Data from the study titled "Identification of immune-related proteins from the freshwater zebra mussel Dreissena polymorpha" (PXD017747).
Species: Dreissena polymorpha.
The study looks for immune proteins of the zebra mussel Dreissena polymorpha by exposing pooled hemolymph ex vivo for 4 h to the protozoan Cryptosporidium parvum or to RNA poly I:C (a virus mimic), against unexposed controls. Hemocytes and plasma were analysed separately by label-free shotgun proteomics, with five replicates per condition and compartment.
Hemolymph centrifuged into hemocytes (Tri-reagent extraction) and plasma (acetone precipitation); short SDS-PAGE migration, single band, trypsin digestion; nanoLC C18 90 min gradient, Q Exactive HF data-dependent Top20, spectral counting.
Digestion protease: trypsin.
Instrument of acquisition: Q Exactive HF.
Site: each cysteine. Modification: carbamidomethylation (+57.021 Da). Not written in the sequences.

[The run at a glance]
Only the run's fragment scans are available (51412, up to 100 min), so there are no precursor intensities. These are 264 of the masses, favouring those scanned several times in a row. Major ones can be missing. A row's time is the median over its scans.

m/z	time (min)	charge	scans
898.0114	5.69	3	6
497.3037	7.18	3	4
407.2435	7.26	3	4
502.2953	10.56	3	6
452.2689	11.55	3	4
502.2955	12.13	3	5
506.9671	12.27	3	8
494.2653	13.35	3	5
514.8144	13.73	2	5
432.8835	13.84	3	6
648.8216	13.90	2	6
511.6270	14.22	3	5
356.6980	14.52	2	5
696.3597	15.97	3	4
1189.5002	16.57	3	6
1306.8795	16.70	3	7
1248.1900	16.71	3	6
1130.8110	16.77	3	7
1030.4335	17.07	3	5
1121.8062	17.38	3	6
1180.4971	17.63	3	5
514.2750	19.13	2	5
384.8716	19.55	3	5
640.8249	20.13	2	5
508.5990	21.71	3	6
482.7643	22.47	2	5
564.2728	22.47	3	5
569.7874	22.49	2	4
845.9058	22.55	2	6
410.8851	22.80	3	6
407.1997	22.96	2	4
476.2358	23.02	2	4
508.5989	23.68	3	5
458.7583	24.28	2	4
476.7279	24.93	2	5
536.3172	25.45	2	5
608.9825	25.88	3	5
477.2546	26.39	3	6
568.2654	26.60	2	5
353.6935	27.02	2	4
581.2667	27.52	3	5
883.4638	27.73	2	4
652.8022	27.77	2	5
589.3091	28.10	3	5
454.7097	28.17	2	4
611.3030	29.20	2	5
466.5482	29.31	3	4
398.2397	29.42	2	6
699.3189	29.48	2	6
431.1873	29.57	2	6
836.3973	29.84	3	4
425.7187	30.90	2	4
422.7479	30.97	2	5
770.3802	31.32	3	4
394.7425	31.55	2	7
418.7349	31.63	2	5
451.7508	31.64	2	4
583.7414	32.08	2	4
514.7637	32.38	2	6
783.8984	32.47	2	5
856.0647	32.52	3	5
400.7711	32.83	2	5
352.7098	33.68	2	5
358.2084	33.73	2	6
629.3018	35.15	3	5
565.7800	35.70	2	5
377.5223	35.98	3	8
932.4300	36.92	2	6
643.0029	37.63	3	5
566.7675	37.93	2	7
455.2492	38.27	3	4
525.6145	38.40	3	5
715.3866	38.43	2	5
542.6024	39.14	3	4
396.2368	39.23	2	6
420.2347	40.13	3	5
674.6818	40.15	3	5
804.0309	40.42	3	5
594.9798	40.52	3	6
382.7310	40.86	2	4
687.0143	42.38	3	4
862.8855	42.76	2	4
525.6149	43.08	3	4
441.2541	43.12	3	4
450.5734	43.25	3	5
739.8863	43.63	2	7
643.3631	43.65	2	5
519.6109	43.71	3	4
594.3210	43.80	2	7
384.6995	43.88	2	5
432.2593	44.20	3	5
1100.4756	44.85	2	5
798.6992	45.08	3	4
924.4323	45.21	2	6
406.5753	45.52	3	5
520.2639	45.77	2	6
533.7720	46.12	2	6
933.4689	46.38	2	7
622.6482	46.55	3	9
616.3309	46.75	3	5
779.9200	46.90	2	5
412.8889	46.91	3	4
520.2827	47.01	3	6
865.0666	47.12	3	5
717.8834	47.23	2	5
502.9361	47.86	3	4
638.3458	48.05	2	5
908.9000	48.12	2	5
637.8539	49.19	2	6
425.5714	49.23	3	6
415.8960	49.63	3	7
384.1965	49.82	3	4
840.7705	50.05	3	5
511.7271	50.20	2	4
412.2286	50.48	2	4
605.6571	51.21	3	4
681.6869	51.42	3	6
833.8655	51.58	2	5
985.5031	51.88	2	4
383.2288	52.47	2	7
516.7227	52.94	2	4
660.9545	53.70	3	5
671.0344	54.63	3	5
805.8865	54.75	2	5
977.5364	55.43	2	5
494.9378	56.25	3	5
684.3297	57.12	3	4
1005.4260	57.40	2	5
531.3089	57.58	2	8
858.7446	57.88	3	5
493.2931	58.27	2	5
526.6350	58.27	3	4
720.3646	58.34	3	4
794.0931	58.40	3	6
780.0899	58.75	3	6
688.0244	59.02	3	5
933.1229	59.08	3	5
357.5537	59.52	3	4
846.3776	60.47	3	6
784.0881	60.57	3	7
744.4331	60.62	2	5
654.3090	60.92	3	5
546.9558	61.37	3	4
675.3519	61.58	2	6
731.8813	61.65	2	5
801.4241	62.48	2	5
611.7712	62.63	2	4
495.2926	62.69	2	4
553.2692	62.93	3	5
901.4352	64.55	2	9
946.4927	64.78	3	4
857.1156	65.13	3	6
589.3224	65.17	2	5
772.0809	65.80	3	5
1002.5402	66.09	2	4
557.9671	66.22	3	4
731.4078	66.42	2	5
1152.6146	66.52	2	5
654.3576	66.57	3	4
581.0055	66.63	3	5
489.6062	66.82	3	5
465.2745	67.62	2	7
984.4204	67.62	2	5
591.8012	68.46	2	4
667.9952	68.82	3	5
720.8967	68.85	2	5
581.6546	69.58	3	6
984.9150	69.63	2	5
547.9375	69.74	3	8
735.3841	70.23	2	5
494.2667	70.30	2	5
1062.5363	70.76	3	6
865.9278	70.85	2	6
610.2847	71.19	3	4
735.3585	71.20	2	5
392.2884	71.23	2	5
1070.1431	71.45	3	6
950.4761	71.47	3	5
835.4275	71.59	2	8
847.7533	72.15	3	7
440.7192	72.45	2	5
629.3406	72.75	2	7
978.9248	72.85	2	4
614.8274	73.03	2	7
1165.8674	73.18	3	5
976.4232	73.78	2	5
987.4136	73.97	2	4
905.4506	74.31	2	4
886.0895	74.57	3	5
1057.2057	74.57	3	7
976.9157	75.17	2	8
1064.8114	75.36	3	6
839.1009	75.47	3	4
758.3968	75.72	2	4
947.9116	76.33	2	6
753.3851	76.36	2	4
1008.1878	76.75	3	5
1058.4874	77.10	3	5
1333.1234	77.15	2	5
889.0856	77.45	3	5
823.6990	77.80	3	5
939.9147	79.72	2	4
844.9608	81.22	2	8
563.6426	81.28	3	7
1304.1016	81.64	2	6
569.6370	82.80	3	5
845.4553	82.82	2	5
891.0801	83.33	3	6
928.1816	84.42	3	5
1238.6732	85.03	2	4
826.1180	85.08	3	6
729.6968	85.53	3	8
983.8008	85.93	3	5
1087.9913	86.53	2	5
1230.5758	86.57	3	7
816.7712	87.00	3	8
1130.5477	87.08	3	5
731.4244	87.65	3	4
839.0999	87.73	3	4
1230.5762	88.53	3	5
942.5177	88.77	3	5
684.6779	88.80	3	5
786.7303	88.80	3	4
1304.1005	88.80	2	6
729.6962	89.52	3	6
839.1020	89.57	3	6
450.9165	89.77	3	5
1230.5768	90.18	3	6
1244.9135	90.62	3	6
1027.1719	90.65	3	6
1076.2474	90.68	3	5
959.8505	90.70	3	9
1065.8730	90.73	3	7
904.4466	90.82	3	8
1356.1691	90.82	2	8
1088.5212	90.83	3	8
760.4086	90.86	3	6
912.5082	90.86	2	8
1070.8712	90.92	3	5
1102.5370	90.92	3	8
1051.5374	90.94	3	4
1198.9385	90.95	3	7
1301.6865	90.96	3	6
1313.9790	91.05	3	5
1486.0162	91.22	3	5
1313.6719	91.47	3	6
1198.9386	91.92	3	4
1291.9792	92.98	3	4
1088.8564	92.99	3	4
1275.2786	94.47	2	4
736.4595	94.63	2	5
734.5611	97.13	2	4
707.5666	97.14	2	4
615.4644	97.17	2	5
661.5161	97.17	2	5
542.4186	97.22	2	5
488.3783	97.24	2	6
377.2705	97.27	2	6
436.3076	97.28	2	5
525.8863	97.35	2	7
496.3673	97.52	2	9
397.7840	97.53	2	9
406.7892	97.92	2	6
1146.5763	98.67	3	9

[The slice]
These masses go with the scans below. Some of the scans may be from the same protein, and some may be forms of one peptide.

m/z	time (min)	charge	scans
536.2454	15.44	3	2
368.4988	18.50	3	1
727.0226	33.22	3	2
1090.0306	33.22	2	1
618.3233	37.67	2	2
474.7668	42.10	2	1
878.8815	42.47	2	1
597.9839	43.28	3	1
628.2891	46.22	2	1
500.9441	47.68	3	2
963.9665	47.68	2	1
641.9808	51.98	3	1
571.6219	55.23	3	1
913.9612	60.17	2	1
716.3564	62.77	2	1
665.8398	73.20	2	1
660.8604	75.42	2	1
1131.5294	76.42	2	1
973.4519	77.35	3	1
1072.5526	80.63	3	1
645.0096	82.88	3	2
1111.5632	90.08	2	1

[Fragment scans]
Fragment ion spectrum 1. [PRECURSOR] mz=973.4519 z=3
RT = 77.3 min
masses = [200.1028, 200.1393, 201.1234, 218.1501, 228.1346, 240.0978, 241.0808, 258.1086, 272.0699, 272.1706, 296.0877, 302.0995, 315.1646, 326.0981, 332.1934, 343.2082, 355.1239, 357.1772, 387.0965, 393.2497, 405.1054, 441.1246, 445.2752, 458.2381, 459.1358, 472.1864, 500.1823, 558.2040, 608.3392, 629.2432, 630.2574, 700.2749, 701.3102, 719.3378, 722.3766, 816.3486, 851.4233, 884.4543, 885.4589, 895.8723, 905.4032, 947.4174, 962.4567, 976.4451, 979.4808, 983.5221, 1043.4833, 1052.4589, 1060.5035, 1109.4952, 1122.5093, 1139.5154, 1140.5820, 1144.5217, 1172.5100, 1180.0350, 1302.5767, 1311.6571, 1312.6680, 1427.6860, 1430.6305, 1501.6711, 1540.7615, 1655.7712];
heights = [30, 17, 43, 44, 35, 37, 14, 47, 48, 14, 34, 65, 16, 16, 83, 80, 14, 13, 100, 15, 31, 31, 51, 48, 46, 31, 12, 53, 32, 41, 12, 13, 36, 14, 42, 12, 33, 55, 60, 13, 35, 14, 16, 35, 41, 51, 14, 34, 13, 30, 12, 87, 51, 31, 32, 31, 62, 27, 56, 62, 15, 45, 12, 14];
Rank 1: SLQENFNNLEQVAQYCQENYLNAK isolated at M+1
Certainty: 98%
Annotated peaks: 200.1393 -> y2-H2O; 201.1234 -> b2; 218.1501 -> y2; 315.1646 -> y3-NH3; 332.1934 -> y3; 357.1772 -> NLE internal; 445.2752 -> y4; 608.3392 -> y5; 719.3378 -> b6; 722.3766 -> y6; 816.3486 -> b7-NH3; 851.4233 -> y7; 947.4174 -> b8; 962.4567 -> y8-NH3; 979.4808 -> y8; 1043.4833 -> b9-NH3; 1060.5035 -> b9; 1139.5154 -> y9; 1172.5100 -> b10-NH3; 1302.5767 -> y10; 1430.6305 -> y11; 1501.6711 -> y12

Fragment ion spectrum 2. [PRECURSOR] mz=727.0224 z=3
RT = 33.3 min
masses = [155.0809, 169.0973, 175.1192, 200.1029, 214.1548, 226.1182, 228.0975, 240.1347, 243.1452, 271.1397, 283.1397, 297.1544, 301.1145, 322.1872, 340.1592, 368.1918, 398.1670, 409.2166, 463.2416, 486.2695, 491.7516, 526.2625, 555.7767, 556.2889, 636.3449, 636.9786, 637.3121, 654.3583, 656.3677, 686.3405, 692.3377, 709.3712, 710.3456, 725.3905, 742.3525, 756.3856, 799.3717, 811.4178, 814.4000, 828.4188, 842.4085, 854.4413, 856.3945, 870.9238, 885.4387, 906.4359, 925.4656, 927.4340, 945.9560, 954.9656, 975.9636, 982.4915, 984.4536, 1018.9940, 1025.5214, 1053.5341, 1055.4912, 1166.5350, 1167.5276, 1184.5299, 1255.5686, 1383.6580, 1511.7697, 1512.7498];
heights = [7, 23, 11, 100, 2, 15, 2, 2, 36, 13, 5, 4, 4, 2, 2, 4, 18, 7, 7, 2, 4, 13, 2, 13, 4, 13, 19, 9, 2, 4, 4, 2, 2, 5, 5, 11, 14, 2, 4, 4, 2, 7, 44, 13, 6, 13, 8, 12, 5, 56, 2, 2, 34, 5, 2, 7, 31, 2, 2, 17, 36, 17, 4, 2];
Rank 1: AAGAPAGGDKKAEAGAGGGEFSFR
Certainty: 99%
Annotated peaks: 169.0973 -> AP internal; 175.1192 -> y1; 200.1029 -> b3; 226.1182 -> GAP internal; 240.1347 -> APA internal; 243.1452 -> a4; 271.1397 -> b4; 283.1397 -> PAGG internal; 297.1544 -> AGAP internal; 301.1145 -> AGGD internal; 322.1872 -> y2; 368.1918 -> b5; 398.1670 -> PAGGD internal; 409.2166 -> y3; 526.2625 -> PAGGDK internal; 556.2889 -> y4; 692.3377 -> y14²⁺; 710.3456 -> b18-H2O²⁺; 742.3525 -> y6; 756.3856 -> y15²⁺; 799.3717 -> y7; 842.4085 -> y17²⁺; 856.3945 -> y8; 870.9238 -> y18²⁺; 906.4359 -> y19²⁺; 927.4340 -> y9; 945.9560 -> y20-H2O²⁺; 954.9656 -> y20²⁺; 984.4536 -> y10; 1018.9940 -> y22²⁺; 1055.4912 -> y11; 1166.5350 -> y12-H2O; 1184.5299 -> y12; 1255.5686 -> y13; 1383.6580 -> y14; 1511.7697 -> y15

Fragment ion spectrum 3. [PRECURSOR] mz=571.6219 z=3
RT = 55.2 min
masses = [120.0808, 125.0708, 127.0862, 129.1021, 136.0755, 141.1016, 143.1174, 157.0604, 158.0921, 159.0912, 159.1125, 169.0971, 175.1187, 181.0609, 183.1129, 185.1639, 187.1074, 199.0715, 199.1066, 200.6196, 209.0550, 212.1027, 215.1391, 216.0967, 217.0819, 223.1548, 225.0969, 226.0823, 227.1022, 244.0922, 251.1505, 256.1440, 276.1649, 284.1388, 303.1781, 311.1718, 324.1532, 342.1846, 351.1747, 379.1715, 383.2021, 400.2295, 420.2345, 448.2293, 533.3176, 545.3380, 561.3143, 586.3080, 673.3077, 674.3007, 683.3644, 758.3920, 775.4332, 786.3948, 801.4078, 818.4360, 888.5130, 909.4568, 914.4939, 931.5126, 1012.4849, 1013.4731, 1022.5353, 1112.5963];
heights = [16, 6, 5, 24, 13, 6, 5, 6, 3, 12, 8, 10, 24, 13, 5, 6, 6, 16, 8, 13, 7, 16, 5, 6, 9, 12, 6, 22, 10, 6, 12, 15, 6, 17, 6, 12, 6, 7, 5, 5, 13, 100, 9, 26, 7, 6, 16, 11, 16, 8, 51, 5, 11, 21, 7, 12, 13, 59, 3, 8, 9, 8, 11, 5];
Rank 1: ENPNVHIPEPWPAGR
Certainty: 99%
Annotated peaks: 141.1016 -> PA-CO internal; 158.0921 -> y1-NH3; 159.0912 -> immonium W; 169.0971 -> PA internal; 175.1187 -> y1; 199.1066 -> PE-CO internal; 200.6196 -> y4²⁺; 212.1027 -> NP internal; 216.0967 -> a2; 223.1548 -> HI-CO internal; 226.0823 -> b2-H2O; 227.1022 -> PE internal; 244.0922 -> b2; 251.1505 -> HI internal; 256.1440 -> PW-CO internal; 284.1388 -> PW internal; 303.1781 -> y3; 311.1718 -> PNV internal; 324.1532 -> PEP internal; 342.1846 -> y6²⁺; 351.1747 -> NVH internal; 383.2021 -> y4-NH3; 400.2295 -> y4; 448.2293 -> PNVH internal; 561.3143 -> PNVHI internal; 586.3080 -> y5; 673.3077 -> b6-H2O; 683.3644 -> y6; 786.3948 -> b7-H2O; 909.4568 -> y8; 1012.4849 -> b9-H2O; 1013.4731 -> b9-NH3; 1022.5353 -> y9

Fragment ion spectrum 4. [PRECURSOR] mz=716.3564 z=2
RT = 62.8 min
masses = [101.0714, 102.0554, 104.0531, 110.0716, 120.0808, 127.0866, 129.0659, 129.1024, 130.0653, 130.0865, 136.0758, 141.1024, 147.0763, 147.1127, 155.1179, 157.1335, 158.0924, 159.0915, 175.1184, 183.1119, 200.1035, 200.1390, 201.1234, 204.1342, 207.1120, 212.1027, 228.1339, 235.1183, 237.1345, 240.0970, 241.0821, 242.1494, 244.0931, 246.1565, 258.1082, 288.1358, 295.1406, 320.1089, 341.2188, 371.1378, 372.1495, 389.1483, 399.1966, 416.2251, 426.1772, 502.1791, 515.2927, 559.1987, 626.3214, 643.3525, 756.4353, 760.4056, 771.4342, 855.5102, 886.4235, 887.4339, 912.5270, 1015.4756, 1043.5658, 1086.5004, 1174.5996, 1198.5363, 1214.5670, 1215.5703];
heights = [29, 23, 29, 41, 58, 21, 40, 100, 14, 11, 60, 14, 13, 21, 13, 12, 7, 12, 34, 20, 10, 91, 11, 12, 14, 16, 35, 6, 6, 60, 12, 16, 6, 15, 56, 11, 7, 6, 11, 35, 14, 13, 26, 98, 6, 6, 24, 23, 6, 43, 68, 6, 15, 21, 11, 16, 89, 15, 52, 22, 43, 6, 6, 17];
Rank 1: EQMMGVIQVPGSR
Certainty: 99%
Annotated peaks: 101.0714 -> immonium Q; 102.0554 -> a1; 104.0531 -> immonium M; 158.0924 -> y1-NH3; 175.1184 -> y1; 200.1390 -> QV-CO internal; 228.1339 -> QV internal; 240.0970 -> b2-H2O; 241.0821 -> b2-NH3; 242.1494 -> IQ internal; 258.1082 -> b2; 288.1358 -> MGV internal; 320.1089 -> MMG internal; 341.2188 -> VIQ internal; 371.1378 -> b3-H2O; 389.1483 -> b3; 399.1966 -> y4-NH3; 416.2251 -> y4; 502.1791 -> b4-H2O; 515.2927 -> y5; 559.1987 -> b5-H2O; 626.3214 -> y6-NH3; 643.3525 -> y6; 756.4353 -> y7; 855.5102 -> y8; 912.5270 -> y9; 1043.5658 -> y10; 1174.5996 -> y11

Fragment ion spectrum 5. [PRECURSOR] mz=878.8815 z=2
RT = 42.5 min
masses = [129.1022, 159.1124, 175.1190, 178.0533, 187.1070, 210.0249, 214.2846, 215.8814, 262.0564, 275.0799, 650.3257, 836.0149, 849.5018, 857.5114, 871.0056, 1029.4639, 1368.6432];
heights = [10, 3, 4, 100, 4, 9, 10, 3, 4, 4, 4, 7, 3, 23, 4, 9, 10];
Rank 1: NCNPEIYSEPAGYSR
Certainty: 90%
Annotated peaks: 175.1190 -> y1; 275.0799 -> b2; 650.3257 -> y6; 1029.4639 -> y9; 1368.6432 -> y12

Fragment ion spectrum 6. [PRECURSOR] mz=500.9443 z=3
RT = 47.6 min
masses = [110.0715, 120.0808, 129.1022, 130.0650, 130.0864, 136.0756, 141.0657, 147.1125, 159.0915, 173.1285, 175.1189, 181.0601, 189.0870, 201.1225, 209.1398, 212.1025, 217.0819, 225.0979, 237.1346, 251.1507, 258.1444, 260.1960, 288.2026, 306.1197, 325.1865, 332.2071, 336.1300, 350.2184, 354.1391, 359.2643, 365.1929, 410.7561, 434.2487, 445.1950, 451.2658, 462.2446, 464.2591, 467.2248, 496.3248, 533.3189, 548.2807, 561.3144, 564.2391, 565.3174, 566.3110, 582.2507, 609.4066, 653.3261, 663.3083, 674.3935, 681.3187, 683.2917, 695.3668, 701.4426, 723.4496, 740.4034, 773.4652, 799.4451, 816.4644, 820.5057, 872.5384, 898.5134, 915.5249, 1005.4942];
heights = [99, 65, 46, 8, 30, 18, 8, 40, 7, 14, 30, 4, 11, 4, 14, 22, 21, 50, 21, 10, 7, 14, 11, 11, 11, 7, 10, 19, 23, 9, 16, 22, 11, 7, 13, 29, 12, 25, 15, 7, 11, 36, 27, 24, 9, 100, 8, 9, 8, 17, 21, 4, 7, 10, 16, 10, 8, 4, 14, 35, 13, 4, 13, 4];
Rank 1: HSEIDVPNLHVIK
Certainty: 99%
Annotated peaks: 110.0715 -> immonium H; 129.1022 -> y1-H2O; 130.0864 -> y1-NH3; 147.1125 -> y1; 189.0870 -> SE-CO internal; 209.1398 -> HV-CO internal; 212.1025 -> PN internal; 217.0819 -> SE internal; 225.0979 -> b2; 237.1346 -> HV internal; 251.1507 -> LH internal; 260.1960 -> y2; 325.1865 -> PNL internal; 336.1300 -> b3-H2O; 350.2184 -> LHV internal; 354.1391 -> b3; 359.2643 -> y3; 365.1929 -> NLH internal; 410.7561 -> y7²⁺; 445.1950 -> SEID internal; 462.2446 -> PNLH internal; 464.2591 -> NLHV internal; 467.2248 -> b4; 496.3248 -> y4; 561.3144 -> PNLHV internal; 564.2391 -> b5-H2O; 582.2507 -> b5; 609.4066 -> y5; 653.3261 -> a6; 663.3083 -> b6-H2O; 674.3935 -> PNLHVI internal; 681.3187 -> b6; 723.4496 -> y6; 820.5057 -> y7; 1005.4942 -> b9

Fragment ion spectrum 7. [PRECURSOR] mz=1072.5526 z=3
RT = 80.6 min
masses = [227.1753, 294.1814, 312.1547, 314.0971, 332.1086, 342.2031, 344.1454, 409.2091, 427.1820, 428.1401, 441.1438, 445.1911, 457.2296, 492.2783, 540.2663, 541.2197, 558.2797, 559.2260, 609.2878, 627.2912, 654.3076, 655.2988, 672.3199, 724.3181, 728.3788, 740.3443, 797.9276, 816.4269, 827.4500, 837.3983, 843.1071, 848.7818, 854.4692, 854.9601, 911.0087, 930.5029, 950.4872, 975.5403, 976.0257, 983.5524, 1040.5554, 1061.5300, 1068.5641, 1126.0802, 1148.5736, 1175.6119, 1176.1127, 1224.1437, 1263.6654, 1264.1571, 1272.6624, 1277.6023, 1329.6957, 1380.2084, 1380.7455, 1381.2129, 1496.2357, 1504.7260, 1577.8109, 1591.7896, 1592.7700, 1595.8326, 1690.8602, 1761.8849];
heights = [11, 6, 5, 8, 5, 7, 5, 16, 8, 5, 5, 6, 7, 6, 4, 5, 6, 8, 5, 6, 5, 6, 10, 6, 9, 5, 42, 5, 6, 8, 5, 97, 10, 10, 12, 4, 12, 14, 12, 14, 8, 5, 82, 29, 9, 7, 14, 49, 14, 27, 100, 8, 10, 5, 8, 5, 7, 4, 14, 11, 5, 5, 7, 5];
Rank 1: ILDDTNPPVDGEELIPALTGGDRVPWAQAR
Certainty: 99%
Annotated peaks: 227.1753 -> b2; 294.1814 -> PPV internal; 312.1547 -> PVD internal; 314.0971 -> DDT-H2O internal; 332.1086 -> DDT internal; 342.2031 -> b3; 344.1454 -> LDD internal; 409.2091 -> PPVD internal; 445.1911 -> LDDT internal; 457.2296 -> b4; 492.2783 -> y8²⁺; 540.2663 -> b5-H2O; 558.2797 -> b5; 654.3076 -> b6-H2O; 655.2988 -> b6-NH3; 672.3199 -> b6; 728.3788 -> y6; 797.9276 -> y15²⁺; 827.4500 -> y7; 854.4692 -> y16²⁺; 911.0087 -> y17²⁺; 975.5403 -> y18²⁺; 983.5524 -> y8; 1068.5641 -> y20²⁺; 1126.0802 -> y21²⁺; 1175.6119 -> y22²⁺; 1176.1127 -> y22²⁺ M+1; 1224.1437 -> y23²⁺; 1263.6654 -> y24-H2O²⁺; 1264.1571 -> y24-NH3²⁺; 1272.6624 -> y24²⁺; 1329.6957 -> y25²⁺; 1380.2084 -> y26²⁺; 1577.8109 -> y15-NH3

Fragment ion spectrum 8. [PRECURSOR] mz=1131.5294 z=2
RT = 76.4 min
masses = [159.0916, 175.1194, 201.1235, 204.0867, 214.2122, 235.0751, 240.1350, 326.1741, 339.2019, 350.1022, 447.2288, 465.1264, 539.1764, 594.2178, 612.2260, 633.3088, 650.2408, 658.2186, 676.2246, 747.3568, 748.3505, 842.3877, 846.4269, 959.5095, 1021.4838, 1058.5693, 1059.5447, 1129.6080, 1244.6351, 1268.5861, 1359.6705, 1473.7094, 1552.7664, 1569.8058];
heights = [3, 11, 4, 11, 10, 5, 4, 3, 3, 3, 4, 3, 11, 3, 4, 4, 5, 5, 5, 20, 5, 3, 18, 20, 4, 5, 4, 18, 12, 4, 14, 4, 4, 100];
Rank 1: M[+15.9949]SVLWRGLMHMEERDAER
Certainty: 80%
Annotated peaks: 159.0916 -> immonium W; 175.1194 -> y1; 235.0751 -> b2; 447.2288 -> b4; 633.3088 -> b5; 846.4269 -> b7; 959.5095 -> b8

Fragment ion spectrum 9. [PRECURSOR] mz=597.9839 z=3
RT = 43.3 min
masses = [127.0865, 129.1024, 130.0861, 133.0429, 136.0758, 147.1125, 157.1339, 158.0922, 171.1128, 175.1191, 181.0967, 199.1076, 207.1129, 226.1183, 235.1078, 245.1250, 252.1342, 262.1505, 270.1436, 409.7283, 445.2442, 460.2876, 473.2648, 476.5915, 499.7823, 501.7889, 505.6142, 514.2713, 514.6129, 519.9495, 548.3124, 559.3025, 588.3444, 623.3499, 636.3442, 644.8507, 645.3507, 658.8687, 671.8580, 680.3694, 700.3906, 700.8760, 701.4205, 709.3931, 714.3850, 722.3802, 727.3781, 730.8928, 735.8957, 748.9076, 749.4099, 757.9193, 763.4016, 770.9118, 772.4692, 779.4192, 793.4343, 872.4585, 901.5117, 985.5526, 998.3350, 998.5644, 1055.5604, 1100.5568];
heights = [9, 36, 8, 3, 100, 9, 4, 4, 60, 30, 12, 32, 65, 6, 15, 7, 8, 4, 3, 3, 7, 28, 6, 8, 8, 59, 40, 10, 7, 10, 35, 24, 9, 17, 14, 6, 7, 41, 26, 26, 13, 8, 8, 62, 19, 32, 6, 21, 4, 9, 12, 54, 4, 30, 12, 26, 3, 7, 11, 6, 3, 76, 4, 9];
Rank 1: YAPTAK[+43.0058]DLASRDVVSR
Certainty: 80%
Other contenders: [+43.0058]-YAPTAKDLASRDVVSR (confidence 5%)
These differ only in where the modification sits.
Annotated peaks under the best match: 136.0758 -> immonium Y; 158.0922 -> y1-NH3; 171.1128 -> PT-CO internal; 175.1191 -> y1; 181.0967 -> PT-H2O internal; 199.1076 -> PT internal; 207.1129 -> a2; 235.1078 -> b2; 245.1250 -> y2-NH3; 252.1342 -> APT-H2O internal; 262.1505 -> y2; 270.1436 -> APT internal; 409.7283 -> y7²⁺; 445.2442 -> y8²⁺; 460.2876 -> y4; 501.7889 -> y9²⁺; 519.9495 -> y14³⁺; 559.3025 -> y10²⁺; 636.3442 -> y11-NH3²⁺; 644.8507 -> y11²⁺; 645.3507 -> y11²⁺ M+1; 671.8580 -> y12-NH3²⁺; 680.3694 -> y12²⁺; 714.3850 -> y6-NH3; 722.3802 -> y13-NH3²⁺; 730.8928 -> y13²⁺; 770.9118 -> y14-NH3²⁺; 779.4192 -> y14²⁺; 872.4585 -> y8-NH3

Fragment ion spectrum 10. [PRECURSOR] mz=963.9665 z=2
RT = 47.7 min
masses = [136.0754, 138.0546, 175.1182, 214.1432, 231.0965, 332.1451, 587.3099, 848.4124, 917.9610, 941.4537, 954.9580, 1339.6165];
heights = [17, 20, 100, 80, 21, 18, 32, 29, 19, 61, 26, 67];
Rank 1: TETVRPCTIESCAFVR isolated at M+1
Certainty: 90%
Annotated peaks: 175.1182 -> y1; 231.0965 -> b2; 332.1451 -> b3; 587.3099 -> b5; 848.4124 -> y14²⁺; 954.9580 -> parent-NH3²⁺; 1339.6165 -> y11

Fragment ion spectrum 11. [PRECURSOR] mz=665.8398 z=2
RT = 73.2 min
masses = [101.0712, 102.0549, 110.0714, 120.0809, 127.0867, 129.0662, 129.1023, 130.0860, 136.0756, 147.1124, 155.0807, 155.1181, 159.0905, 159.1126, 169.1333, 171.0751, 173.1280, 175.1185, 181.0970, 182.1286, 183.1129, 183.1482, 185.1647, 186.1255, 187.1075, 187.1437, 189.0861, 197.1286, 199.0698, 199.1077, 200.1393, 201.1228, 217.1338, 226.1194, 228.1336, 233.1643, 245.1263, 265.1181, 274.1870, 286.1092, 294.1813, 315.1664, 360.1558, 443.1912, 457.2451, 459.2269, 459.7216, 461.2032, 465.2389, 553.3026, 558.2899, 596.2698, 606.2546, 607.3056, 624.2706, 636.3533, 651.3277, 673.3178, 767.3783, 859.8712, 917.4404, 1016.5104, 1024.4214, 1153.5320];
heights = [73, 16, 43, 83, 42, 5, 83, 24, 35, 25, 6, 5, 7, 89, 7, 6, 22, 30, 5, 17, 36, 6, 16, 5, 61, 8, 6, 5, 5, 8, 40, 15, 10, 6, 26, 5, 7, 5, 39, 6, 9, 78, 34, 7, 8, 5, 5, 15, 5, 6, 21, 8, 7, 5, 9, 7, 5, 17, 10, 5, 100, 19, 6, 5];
Rank 1: SVQVPFDTYFK
Certainty: 99%
Annotated peaks: 101.0712 -> immonium Q; 120.0809 -> immonium F; 129.1023 -> y1-H2O; 130.0860 -> y1-NH3; 136.0756 -> immonium Y; 147.1124 -> y1; 159.1126 -> a2; 169.1333 -> VP-CO internal; 187.1075 -> b2; 197.1286 -> VP internal; 200.1393 -> VQ-CO internal; 217.1338 -> PF-CO internal; 228.1336 -> VQ internal; 245.1263 -> PF internal; 265.1181 -> TY internal; 294.1813 -> y2; 315.1664 -> b3; 360.1558 -> PFD internal; 457.2451 -> y3; 459.2269 -> y7²⁺; 461.2032 -> PFDT internal; 558.2899 -> y4; 624.2706 -> PFDTY internal; 673.3178 -> y5; 917.4404 -> y7; 1016.5104 -> y8

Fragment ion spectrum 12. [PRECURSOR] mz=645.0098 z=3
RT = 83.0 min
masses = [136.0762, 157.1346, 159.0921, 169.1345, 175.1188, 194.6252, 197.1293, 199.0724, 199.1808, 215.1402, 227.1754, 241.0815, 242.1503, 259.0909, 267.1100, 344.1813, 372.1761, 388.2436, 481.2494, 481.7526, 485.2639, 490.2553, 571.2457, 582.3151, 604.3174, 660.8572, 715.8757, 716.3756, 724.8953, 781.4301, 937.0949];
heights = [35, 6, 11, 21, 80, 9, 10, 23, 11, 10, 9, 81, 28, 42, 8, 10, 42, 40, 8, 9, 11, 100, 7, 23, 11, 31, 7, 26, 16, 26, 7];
Rank 1: [+42.0106]-SELLQLIDHEIPDGRR
Certainty: 99%
Annotated peaks: 175.1188 -> y1; 194.6252 -> y3²⁺; 199.1808 -> LL-CO internal; 227.1754 -> LL internal; 241.0815 -> b2-H2O; 242.1503 -> LQ internal; 259.0909 -> b2; 267.1100 -> HE internal; 344.1813 -> a3; 372.1761 -> b3; 388.2436 -> y3; 481.2494 -> y8-H2O²⁺; 481.7526 -> y8-NH3²⁺; 485.2639 -> b4; 490.2553 -> y8²⁺; 582.3151 -> y5-H2O; 604.3174 -> y10²⁺; 660.8572 -> y11²⁺; 715.8757 -> b12²⁺; 716.3756 -> y12-NH3²⁺; 724.8953 -> y12²⁺; 781.4301 -> y13²⁺

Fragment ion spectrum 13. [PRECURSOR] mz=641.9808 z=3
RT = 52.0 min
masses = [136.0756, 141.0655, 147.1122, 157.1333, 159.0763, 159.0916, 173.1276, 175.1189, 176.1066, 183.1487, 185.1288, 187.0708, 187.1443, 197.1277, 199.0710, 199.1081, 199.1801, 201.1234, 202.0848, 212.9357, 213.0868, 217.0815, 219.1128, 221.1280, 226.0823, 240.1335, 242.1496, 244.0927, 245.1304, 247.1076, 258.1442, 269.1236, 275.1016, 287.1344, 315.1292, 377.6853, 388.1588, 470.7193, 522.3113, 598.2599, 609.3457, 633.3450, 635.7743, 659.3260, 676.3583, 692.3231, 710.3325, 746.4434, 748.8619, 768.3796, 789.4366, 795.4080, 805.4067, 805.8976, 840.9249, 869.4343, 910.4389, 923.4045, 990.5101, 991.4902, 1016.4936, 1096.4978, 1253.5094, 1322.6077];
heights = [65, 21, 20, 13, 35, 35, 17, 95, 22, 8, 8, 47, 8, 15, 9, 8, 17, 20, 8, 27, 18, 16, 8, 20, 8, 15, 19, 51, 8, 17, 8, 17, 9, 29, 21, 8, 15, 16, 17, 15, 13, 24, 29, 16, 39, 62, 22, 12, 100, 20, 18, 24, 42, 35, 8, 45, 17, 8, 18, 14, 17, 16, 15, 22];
Rank 1: GEGAILLNSEGERYMER
Certainty: 99%
Annotated peaks: 136.0756 -> immonium Y; 157.1333 -> AI-CO internal; 159.0763 -> a2; 175.1189 -> y1; 185.1288 -> AI internal; 187.0708 -> b2; 199.0710 -> SE-H2O internal; 217.0815 -> SE internal; 226.0823 -> b3-H2O; 242.1496 -> GAI internal; 244.0927 -> b3; 287.1344 -> y2-NH3; 315.1292 -> b4; 377.6853 -> y5²⁺; 470.7193 -> y7²⁺; 598.2599 -> y4; 635.7743 -> y10²⁺; 692.3231 -> y11²⁺; 748.8619 -> y12²⁺; 805.4067 -> y13²⁺; 840.9249 -> y14²⁺; 869.4343 -> y15²⁺; 923.4045 -> y7-NH3; 1253.5094 -> y10-NH3
Likely co-fragmented peptide: QYGGPPPEWDGESPLHR (3+), giving 522.3113 -> y4; 609.3457 -> y5; 795.4080 -> y7; 910.4389 -> y8; 1322.6077 -> y11

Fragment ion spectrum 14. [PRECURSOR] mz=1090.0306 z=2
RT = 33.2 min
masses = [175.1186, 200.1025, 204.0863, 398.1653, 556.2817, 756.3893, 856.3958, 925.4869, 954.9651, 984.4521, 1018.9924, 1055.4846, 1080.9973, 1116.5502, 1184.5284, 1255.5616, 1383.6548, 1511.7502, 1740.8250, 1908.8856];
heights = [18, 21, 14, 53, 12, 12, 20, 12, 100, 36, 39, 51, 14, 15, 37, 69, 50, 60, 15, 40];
The same neutral mass as scan 2, in a different charge state and at about the same time. Shared peaks include that scan's y11, y12, y13, y14, y15, y15²⁺, y20²⁺ and y22²⁺.
Rank 1: AAGAPAGGDKKAEAGAGGGEFSFR
Certainty: 99%
Annotated peaks: 175.1186 -> y1; 200.1025 -> b3; 398.1653 -> PAGGD internal; 556.2817 -> y4; 756.3893 -> y15²⁺; 856.3958 -> y8; 954.9651 -> y20²⁺; 984.4521 -> y10; 1018.9924 -> y22²⁺; 1055.4846 -> y11; 1184.5284 -> y12; 1255.5616 -> y13; 1383.6548 -> y14; 1511.7502 -> y15; 1740.8250 -> y18; 1908.8856 -> y20

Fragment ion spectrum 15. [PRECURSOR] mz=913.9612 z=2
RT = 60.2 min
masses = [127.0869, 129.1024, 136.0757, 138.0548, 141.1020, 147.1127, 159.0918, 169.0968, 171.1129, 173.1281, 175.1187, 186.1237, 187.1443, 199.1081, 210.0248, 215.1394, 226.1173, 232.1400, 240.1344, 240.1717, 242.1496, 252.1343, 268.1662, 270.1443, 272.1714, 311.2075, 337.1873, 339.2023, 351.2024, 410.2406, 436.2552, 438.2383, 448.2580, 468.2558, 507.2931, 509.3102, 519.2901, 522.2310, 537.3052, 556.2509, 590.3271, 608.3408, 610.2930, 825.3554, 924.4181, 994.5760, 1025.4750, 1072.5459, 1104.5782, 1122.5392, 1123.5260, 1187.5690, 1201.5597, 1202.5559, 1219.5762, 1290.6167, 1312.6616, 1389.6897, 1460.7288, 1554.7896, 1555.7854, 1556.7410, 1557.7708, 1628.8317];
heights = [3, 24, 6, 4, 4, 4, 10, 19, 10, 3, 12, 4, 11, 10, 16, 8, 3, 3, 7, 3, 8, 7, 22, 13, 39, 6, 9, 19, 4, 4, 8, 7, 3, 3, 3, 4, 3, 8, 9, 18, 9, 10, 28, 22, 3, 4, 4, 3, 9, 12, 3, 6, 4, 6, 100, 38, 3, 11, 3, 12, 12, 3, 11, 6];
Rank 1: TPAPAVAPPTVPGDYMSR
Certainty: 99%
Annotated peaks: 136.0757 -> immonium Y; 141.1020 -> PA-CO internal; 169.0968 -> PA internal; 171.1129 -> a2; 175.1187 -> y1; 199.1081 -> b2; 240.1344 -> APA internal; 242.1496 -> a3; 252.1343 -> b3-H2O; 268.1662 -> PAV internal; 270.1443 -> b3; 337.1873 -> PAPA internal; 339.2023 -> APAV internal; 410.2406 -> a5; 436.2552 -> PAPAV internal; 438.2383 -> b5; 507.2931 -> PAPAVA internal; 509.3102 -> a6; 519.2901 -> b6-H2O; 537.3052 -> b6; 556.2509 -> y4; 590.3271 -> b7-H2O; 608.3408 -> b7; 610.2930 -> y11²⁺; 825.3554 -> y7; 924.4181 -> y8; 1025.4750 -> y9; 1122.5392 -> y10; 1201.5597 -> y11-H2O; 1202.5559 -> y11-NH3; 1219.5762 -> y11; 1290.6167 -> y12; 1389.6897 -> y13; 1460.7288 -> y14; 1557.7708 -> y15; 1628.8317 -> y16

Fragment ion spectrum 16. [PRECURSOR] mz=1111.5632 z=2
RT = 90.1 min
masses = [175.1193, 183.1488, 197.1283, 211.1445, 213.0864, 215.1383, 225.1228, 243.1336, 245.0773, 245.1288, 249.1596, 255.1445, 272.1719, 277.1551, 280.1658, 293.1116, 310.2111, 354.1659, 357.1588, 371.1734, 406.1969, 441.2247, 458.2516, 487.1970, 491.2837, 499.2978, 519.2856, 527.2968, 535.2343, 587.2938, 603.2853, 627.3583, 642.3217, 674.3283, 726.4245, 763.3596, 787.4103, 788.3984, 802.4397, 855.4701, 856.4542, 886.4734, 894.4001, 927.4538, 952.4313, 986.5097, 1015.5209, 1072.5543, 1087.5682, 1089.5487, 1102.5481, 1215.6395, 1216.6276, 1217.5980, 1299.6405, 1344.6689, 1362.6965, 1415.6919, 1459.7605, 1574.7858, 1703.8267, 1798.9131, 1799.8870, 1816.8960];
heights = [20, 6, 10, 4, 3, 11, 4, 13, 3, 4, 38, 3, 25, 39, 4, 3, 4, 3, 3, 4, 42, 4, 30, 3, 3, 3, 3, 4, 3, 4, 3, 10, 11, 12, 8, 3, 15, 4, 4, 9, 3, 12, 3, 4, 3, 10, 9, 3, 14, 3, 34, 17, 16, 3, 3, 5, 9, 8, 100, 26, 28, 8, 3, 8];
Rank 1: YLEIEDPFLSEVLSEPWR
Certainty: 85%
Annotated peaks: 175.1193 -> y1; 213.0864 -> DP internal; 215.1383 -> LE-CO internal; 225.1228 -> LE-H2O internal; 243.1336 -> LE internal; 245.0773 -> ED internal; 245.1288 -> PF internal; 249.1596 -> a2; 277.1551 -> b2; 406.1969 -> b3; 441.2247 -> y3-NH3; 458.2516 -> y3; 491.2837 -> a4; 519.2856 -> b4; 587.2938 -> y4; 674.3283 -> y5; 787.4103 -> y6; 886.4734 -> y7; 1015.5209 -> y8; 1102.5481 -> y9; 1215.6395 -> y10; 1362.6965 -> y11; 1459.7605 -> y12; 1574.7858 -> y13; 1703.8267 -> y14; 1798.9131 -> y15-H2O; 1799.8870 -> y15-NH3

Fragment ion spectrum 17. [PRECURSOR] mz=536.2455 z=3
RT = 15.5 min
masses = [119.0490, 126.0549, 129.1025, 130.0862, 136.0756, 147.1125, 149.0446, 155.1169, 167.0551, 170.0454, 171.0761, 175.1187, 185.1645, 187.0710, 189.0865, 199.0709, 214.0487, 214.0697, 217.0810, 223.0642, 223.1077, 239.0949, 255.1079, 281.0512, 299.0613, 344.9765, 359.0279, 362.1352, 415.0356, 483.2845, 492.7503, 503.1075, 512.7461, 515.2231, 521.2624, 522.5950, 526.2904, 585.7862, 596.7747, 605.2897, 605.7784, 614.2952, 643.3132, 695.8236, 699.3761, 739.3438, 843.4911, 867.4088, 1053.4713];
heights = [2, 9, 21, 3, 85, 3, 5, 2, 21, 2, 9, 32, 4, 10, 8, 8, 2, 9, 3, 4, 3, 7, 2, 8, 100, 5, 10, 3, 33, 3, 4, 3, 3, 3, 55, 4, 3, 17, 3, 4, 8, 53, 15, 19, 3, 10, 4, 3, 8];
Rank 1: ESYGEGGQRGPAQDR
Certainty: 99%
Annotated peaks: 136.0756 -> immonium Y; 175.1187 -> y1; 187.0710 -> GE internal; 189.0865 -> a2; 199.0709 -> b2-H2O; 217.0810 -> b2; 362.1352 -> b3-H2O; 492.7503 -> y9²⁺; 512.7461 -> y10-NH3²⁺; 521.2624 -> y10²⁺; 585.7862 -> y11²⁺; 605.2897 -> y12-H2O²⁺; 605.7784 -> y12-NH3²⁺; 614.2952 -> y12²⁺; 643.3132 -> y6; 695.8236 -> y13²⁺; 739.3438 -> y14²⁺

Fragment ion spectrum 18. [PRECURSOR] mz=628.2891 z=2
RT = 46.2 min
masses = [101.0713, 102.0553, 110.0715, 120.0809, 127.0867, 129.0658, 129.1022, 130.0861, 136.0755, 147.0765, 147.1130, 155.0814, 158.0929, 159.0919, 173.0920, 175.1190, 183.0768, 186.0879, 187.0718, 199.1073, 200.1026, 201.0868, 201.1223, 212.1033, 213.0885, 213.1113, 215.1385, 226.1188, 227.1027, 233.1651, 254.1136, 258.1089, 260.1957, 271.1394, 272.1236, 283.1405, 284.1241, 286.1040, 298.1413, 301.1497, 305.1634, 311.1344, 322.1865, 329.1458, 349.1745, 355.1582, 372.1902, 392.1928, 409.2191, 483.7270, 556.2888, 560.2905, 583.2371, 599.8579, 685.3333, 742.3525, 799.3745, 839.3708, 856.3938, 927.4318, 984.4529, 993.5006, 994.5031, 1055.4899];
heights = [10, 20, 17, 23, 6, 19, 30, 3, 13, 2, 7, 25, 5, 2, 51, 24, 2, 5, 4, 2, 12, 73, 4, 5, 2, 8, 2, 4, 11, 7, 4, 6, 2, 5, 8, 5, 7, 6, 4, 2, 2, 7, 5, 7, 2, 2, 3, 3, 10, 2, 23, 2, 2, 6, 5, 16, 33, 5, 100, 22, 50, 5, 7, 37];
Against scan 2, this peptide measures about 923.48 Da lighter. Recurring here: that scan's y3, y4, y6, y7, y8, y9, y10 and y11.
Rank 1: AEAGAGGGEFSFR
Certainty: 99%
Annotated peaks: 101.0713 -> AG-CO internal; 102.0553 -> immonium E; 120.0809 -> immonium F; 129.0658 -> AG internal; 158.0929 -> y1-NH3; 173.0920 -> a2; 175.1190 -> y1; 183.0768 -> b2-H2O; 186.0879 -> GAG internal; 187.0718 -> GE internal; 200.1026 -> AGA internal; 201.0868 -> b2; 254.1136 -> b3-H2O; 258.1089 -> EAG internal; 272.1236 -> b3; 301.1497 -> a4; 305.1634 -> y2-NH3; 311.1344 -> b4-H2O; 322.1865 -> y2; 329.1458 -> b4; 392.1928 -> y3-NH3; 409.2191 -> y3; 483.7270 -> y10-H2O²⁺; 556.2888 -> y4; 685.3333 -> y5; 742.3525 -> y6; 799.3745 -> y7; 839.3708 -> y8-NH3; 856.3938 -> y8; 927.4318 -> y9; 984.4529 -> y10; 1055.4899 -> y11

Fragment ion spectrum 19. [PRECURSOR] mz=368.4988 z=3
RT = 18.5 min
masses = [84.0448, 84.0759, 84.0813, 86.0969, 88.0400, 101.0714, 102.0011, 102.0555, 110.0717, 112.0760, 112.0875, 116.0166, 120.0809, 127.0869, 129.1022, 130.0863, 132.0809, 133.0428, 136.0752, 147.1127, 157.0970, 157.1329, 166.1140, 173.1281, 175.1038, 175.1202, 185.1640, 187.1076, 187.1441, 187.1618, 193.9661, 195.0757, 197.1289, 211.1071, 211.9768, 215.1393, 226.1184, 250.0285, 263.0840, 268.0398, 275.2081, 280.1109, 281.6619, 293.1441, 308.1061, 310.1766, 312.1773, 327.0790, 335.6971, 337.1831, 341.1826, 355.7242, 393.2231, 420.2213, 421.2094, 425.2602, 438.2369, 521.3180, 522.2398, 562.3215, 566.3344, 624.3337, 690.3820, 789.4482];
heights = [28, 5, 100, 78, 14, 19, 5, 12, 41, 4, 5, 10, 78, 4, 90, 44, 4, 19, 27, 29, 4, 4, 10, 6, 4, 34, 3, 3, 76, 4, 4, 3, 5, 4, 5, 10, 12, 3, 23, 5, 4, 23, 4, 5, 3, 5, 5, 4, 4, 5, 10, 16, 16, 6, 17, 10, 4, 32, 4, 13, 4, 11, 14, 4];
Rank 1: CFDDKQYK
Certainty: 95%
Annotated peaks: 84.0448 -> immonium Q-NH3; 84.0813 -> immonium K-NH3; 88.0400 -> immonium D; 101.0714 -> immonium Q; 120.0809 -> immonium F; 129.1022 -> y1-H2O; 130.0863 -> y1-NH3; 133.0428 -> a1; 136.0752 -> immonium Y; 147.1127 -> y1; 211.1071 -> y3-NH3²⁺; 280.1109 -> a2; 293.1441 -> y2-NH3; 308.1061 -> b2; 310.1766 -> y2; 341.1826 -> y5²⁺; 421.2094 -> y3-NH3; 438.2369 -> y3; 566.3344 -> y4

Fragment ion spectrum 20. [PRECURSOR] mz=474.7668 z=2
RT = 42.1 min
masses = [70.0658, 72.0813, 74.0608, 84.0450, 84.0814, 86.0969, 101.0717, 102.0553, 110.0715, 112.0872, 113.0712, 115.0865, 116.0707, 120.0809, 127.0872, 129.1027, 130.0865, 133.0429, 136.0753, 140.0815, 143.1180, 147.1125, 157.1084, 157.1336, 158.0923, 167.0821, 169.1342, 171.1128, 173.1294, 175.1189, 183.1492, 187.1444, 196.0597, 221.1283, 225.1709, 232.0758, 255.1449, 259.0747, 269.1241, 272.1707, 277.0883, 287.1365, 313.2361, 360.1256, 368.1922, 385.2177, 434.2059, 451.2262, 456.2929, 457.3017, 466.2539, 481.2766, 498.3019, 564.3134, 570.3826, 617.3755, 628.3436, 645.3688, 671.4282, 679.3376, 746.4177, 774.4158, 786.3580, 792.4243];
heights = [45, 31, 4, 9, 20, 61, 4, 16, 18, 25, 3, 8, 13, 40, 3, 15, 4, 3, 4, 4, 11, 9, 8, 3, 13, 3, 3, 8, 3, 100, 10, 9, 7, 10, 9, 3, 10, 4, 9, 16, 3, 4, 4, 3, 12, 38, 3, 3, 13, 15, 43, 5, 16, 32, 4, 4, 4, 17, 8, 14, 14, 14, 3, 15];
Rank 1: RIDIFER
Certainty: 99%
Annotated peaks: 84.0450 -> immonium E-H2O; 86.0969 -> immonium L/I; 102.0553 -> immonium E; 112.0872 -> immonium R-NH3; 120.0809 -> immonium F; 157.1084 -> y1-H2O; 158.0923 -> y1-NH3; 175.1189 -> y1; 287.1365 -> y2-NH3; 368.1922 -> b3-NH3; 385.2177 -> b3; 434.2059 -> y3-NH3; 451.2262 -> y3; 466.2539 -> parent-NH3²⁺; 481.2766 -> b4-NH3; 498.3019 -> b4; 564.3134 -> y4; 617.3755 -> a5; 628.3436 -> b5-NH3; 645.3688 -> b5; 679.3376 -> y5; 746.4177 -> a6; 774.4158 -> b6; 792.4243 -> y6

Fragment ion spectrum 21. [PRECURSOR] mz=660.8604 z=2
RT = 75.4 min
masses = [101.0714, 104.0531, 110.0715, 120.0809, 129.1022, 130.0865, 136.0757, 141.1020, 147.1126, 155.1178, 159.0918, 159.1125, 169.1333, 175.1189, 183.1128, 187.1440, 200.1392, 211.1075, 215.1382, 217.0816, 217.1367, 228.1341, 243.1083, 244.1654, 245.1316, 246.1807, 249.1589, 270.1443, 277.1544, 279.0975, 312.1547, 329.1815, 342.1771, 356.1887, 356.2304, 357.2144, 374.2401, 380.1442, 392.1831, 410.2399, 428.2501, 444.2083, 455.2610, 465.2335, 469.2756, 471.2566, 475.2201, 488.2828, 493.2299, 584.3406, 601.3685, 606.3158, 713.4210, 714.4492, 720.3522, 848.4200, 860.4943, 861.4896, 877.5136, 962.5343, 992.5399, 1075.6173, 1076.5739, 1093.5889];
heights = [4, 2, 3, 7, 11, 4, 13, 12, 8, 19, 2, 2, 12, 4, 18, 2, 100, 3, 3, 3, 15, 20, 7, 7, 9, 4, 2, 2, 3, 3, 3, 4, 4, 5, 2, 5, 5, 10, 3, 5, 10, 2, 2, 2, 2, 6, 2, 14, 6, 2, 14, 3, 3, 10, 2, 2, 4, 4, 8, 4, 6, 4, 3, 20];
Rank 1: NITDYLLNQVK
Certainty: 99%
Annotated peaks: 101.0714 -> immonium Q; 129.1022 -> y1-H2O; 130.0865 -> y1-NH3; 136.0757 -> immonium Y; 147.1126 -> y1; 187.1440 -> IT-CO internal; 200.1392 -> a2; 211.1075 -> b2-NH3; 215.1382 -> IT internal; 217.0816 -> TD internal; 228.1341 -> b2; 243.1083 -> NQ internal; 246.1807 -> y2; 249.1589 -> YL-CO internal; 277.1544 -> YL internal; 279.0975 -> DY internal; 312.1547 -> b3-NH3; 329.1815 -> b3; 342.1771 -> NQV internal; 356.2304 -> y3-H2O; 357.2144 -> y3-NH3; 374.2401 -> y3; 380.1442 -> TDY internal; 392.1831 -> DYL internal; 444.2083 -> b4; 455.2610 -> LNQV internal; 469.2756 -> LLNQ internal; 471.2566 -> y4-NH3; 488.2828 -> y4; 493.2299 -> ITDY internal; 584.3406 -> y5-NH3; 601.3685 -> y5; 714.4492 -> y6; 720.3522 -> b6; 860.4943 -> y7-NH3; 877.5136 -> y7; 992.5399 -> y8; 1093.5889 -> y9

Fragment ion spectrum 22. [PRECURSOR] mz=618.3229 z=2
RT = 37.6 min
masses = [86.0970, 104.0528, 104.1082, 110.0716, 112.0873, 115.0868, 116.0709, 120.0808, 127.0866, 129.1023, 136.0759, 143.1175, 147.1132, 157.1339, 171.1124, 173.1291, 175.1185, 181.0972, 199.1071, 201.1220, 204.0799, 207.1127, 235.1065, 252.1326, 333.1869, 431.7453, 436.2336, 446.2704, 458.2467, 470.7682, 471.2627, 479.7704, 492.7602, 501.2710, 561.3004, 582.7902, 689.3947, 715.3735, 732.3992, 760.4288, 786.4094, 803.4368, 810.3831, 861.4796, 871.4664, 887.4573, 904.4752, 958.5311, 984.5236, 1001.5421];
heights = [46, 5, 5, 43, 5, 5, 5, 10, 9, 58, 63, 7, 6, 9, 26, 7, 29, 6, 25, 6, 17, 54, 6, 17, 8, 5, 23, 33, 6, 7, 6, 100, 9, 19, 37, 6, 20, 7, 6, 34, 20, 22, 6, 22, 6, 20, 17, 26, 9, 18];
Rank 1: YAPTAK[+43.0058]DLASR
Certainty: 90%
Annotated peaks: 86.0970 -> immonium L/I; 112.0873 -> immonium R-NH3; 136.0759 -> immonium Y; 171.1124 -> PT-CO internal; 175.1185 -> y1; 181.0972 -> PT-H2O internal; 199.1071 -> PT internal; 207.1127 -> a2; 235.1065 -> b2; 333.1869 -> y3; 446.2704 -> y4; 492.7602 -> y9-NH3²⁺; 501.2710 -> y9²⁺; 561.3004 -> y5; 715.3735 -> y6-NH3; 732.3992 -> y6; 786.4094 -> y7-NH3; 803.4368 -> y7; 887.4573 -> y8-NH3; 904.4752 -> y8; 1001.5421 -> y9

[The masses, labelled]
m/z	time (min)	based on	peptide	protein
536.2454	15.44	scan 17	ESYGEGGQRGPAQDR	Plectin/eS10 N-terminal domain-containing protein (A0A9D4MJB4)
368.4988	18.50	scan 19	CFDDKQYK	26S proteasome non-ATPase regulatory subunit 1/RPN2 N-terminal domain-containing protein (A0A9D4G390)
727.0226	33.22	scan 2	AAGAPAGGDKKAEAGAGGGEFSFR	Plectin/eS10 N-terminal domain-containing protein (A0A9D4MJB4)
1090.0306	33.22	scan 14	AAGAPAGGDKKAEAGAGGGEFSFR	Plectin/eS10 N-terminal domain-containing protein (A0A9D4MJB4)
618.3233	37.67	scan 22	YAPTAK[+43.0058]DLASR	FAD-dependent oxidoreductase 2 FAD-binding domain-containing protein (A0A9D4NM23)
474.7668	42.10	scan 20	RIDIFER	26S proteasome non-ATPase regulatory subunit 1/RPN2 N-terminal domain-containing protein (A0A9D4G390)
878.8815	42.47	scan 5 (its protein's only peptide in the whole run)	NCNPEIYSEPAGYSR	LRAT domain-containing protein (A0A9D4DVQ5) (rests on one peptide)
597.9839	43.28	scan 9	YAPTAK[+43.0058]DLASRDVVSR (site uncertain)	FAD-dependent oxidoreductase 2 FAD-binding domain-containing protein (A0A9D4NM23)
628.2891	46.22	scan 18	AEAGAGGGEFSFR	Plectin/eS10 N-terminal domain-containing protein (A0A9D4MJB4)
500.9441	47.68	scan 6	HSEIDVPNLHVIK	Plectin/eS10 N-terminal domain-containing protein (A0A9D4MJB4)
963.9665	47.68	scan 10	TETVRPCTIESCAFVR isolated at M+1	carnitine O-palmitoyltransferase (A0A9D4CFY1)
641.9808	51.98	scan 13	GEGAILLNSEGERYMER	FAD-dependent oxidoreductase 2 FAD-binding domain-containing protein (A0A9D4NM23)
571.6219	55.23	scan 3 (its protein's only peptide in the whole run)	ENPNVHIPEPWPAGR	Cytochrome b561 domain-containing protein (A0A9D3Y9S2) (rests on one peptide)
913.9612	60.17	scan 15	TPAPAVAPPTVPGDYMSR	t-SNARE coiled-coil homology domain-containing protein (A0A9D3YU16)
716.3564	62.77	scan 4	EQMMGVIQVPGSR	t-SNARE coiled-coil homology domain-containing protein (A0A9D3YU16)
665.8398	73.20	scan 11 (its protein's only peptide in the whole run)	SVQVPFDTYFK	GDP-fucose protein O-fucosyltransferase 1 (A0A9D4IW36) (rests on one peptide)
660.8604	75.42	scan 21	NITDYLLNQVK	26S proteasome non-ATPase regulatory subunit 1/RPN2 N-terminal domain-containing protein (A0A9D4G390)
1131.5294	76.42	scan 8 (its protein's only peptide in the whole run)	M[+15.9949]SVLWRGLMHMEERDAER (uncertain)	Uncharacterized protein (A0A9D4ENZ0), if the peptide is right (rests on one peptide)
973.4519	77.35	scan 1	SLQENFNNLEQVAQYCQENYLNAK isolated at M+1	t-SNARE coiled-coil homology domain-containing protein (A0A9D3YU16)
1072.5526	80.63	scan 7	ILDDTNPPVDGEELIPALTGGDRVPWAQAR	carnitine O-palmitoyltransferase (A0A9D4CFY1)
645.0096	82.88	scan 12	[+42.0106]-SELLQLIDHEIPDGRR	t-SNARE coiled-coil homology domain-containing protein (A0A9D3YU16)
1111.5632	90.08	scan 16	YLEIEDPFLSEVLSEPWR	carnitine O-palmitoyltransferase (A0A9D4CFY1)

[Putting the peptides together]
- Scans 1, 4, 12 and 15: 4 peptides of t-SNARE coiled-coil homology domain-containing protein (DPMN_079587, A0A9D3YU16). These scans cover residues 2-41 and 231-261 of its 357 residues.
- Scans 2, 6, 14, 17 and 18: 4 peptides of Plectin/eS10 N-terminal domain-containing protein (DPMN_001113, A0A9D4MJB4). These scans cover residues 32-44, 106-120 and 126-149 of its 177 residues.
- Scans 7, 10 and 16: 3 peptides of carnitine O-palmitoyltransferase (DPMN_049566, A0A9D4CFY1). These scans cover residues 214-243, 448-463 and 512-529 of its 614 residues.
- Scans 9, 13 and 22: 3 peptides of FAD-dependent oxidoreductase 2 FAD-binding domain-containing protein (DPMN_021448, A0A9D4NM23). These scans cover residues 55-87 of its 97 residues.
- Scans 19, 20 and 21: 3 peptides of 26S proteasome non-ATPase regulatory subunit 1/RPN2 N-terminal domain-containing protein (DPMN_138149, A0A9D4G390). These scans cover residues 142-149, 160-166 and 472-482 of its 622 residues.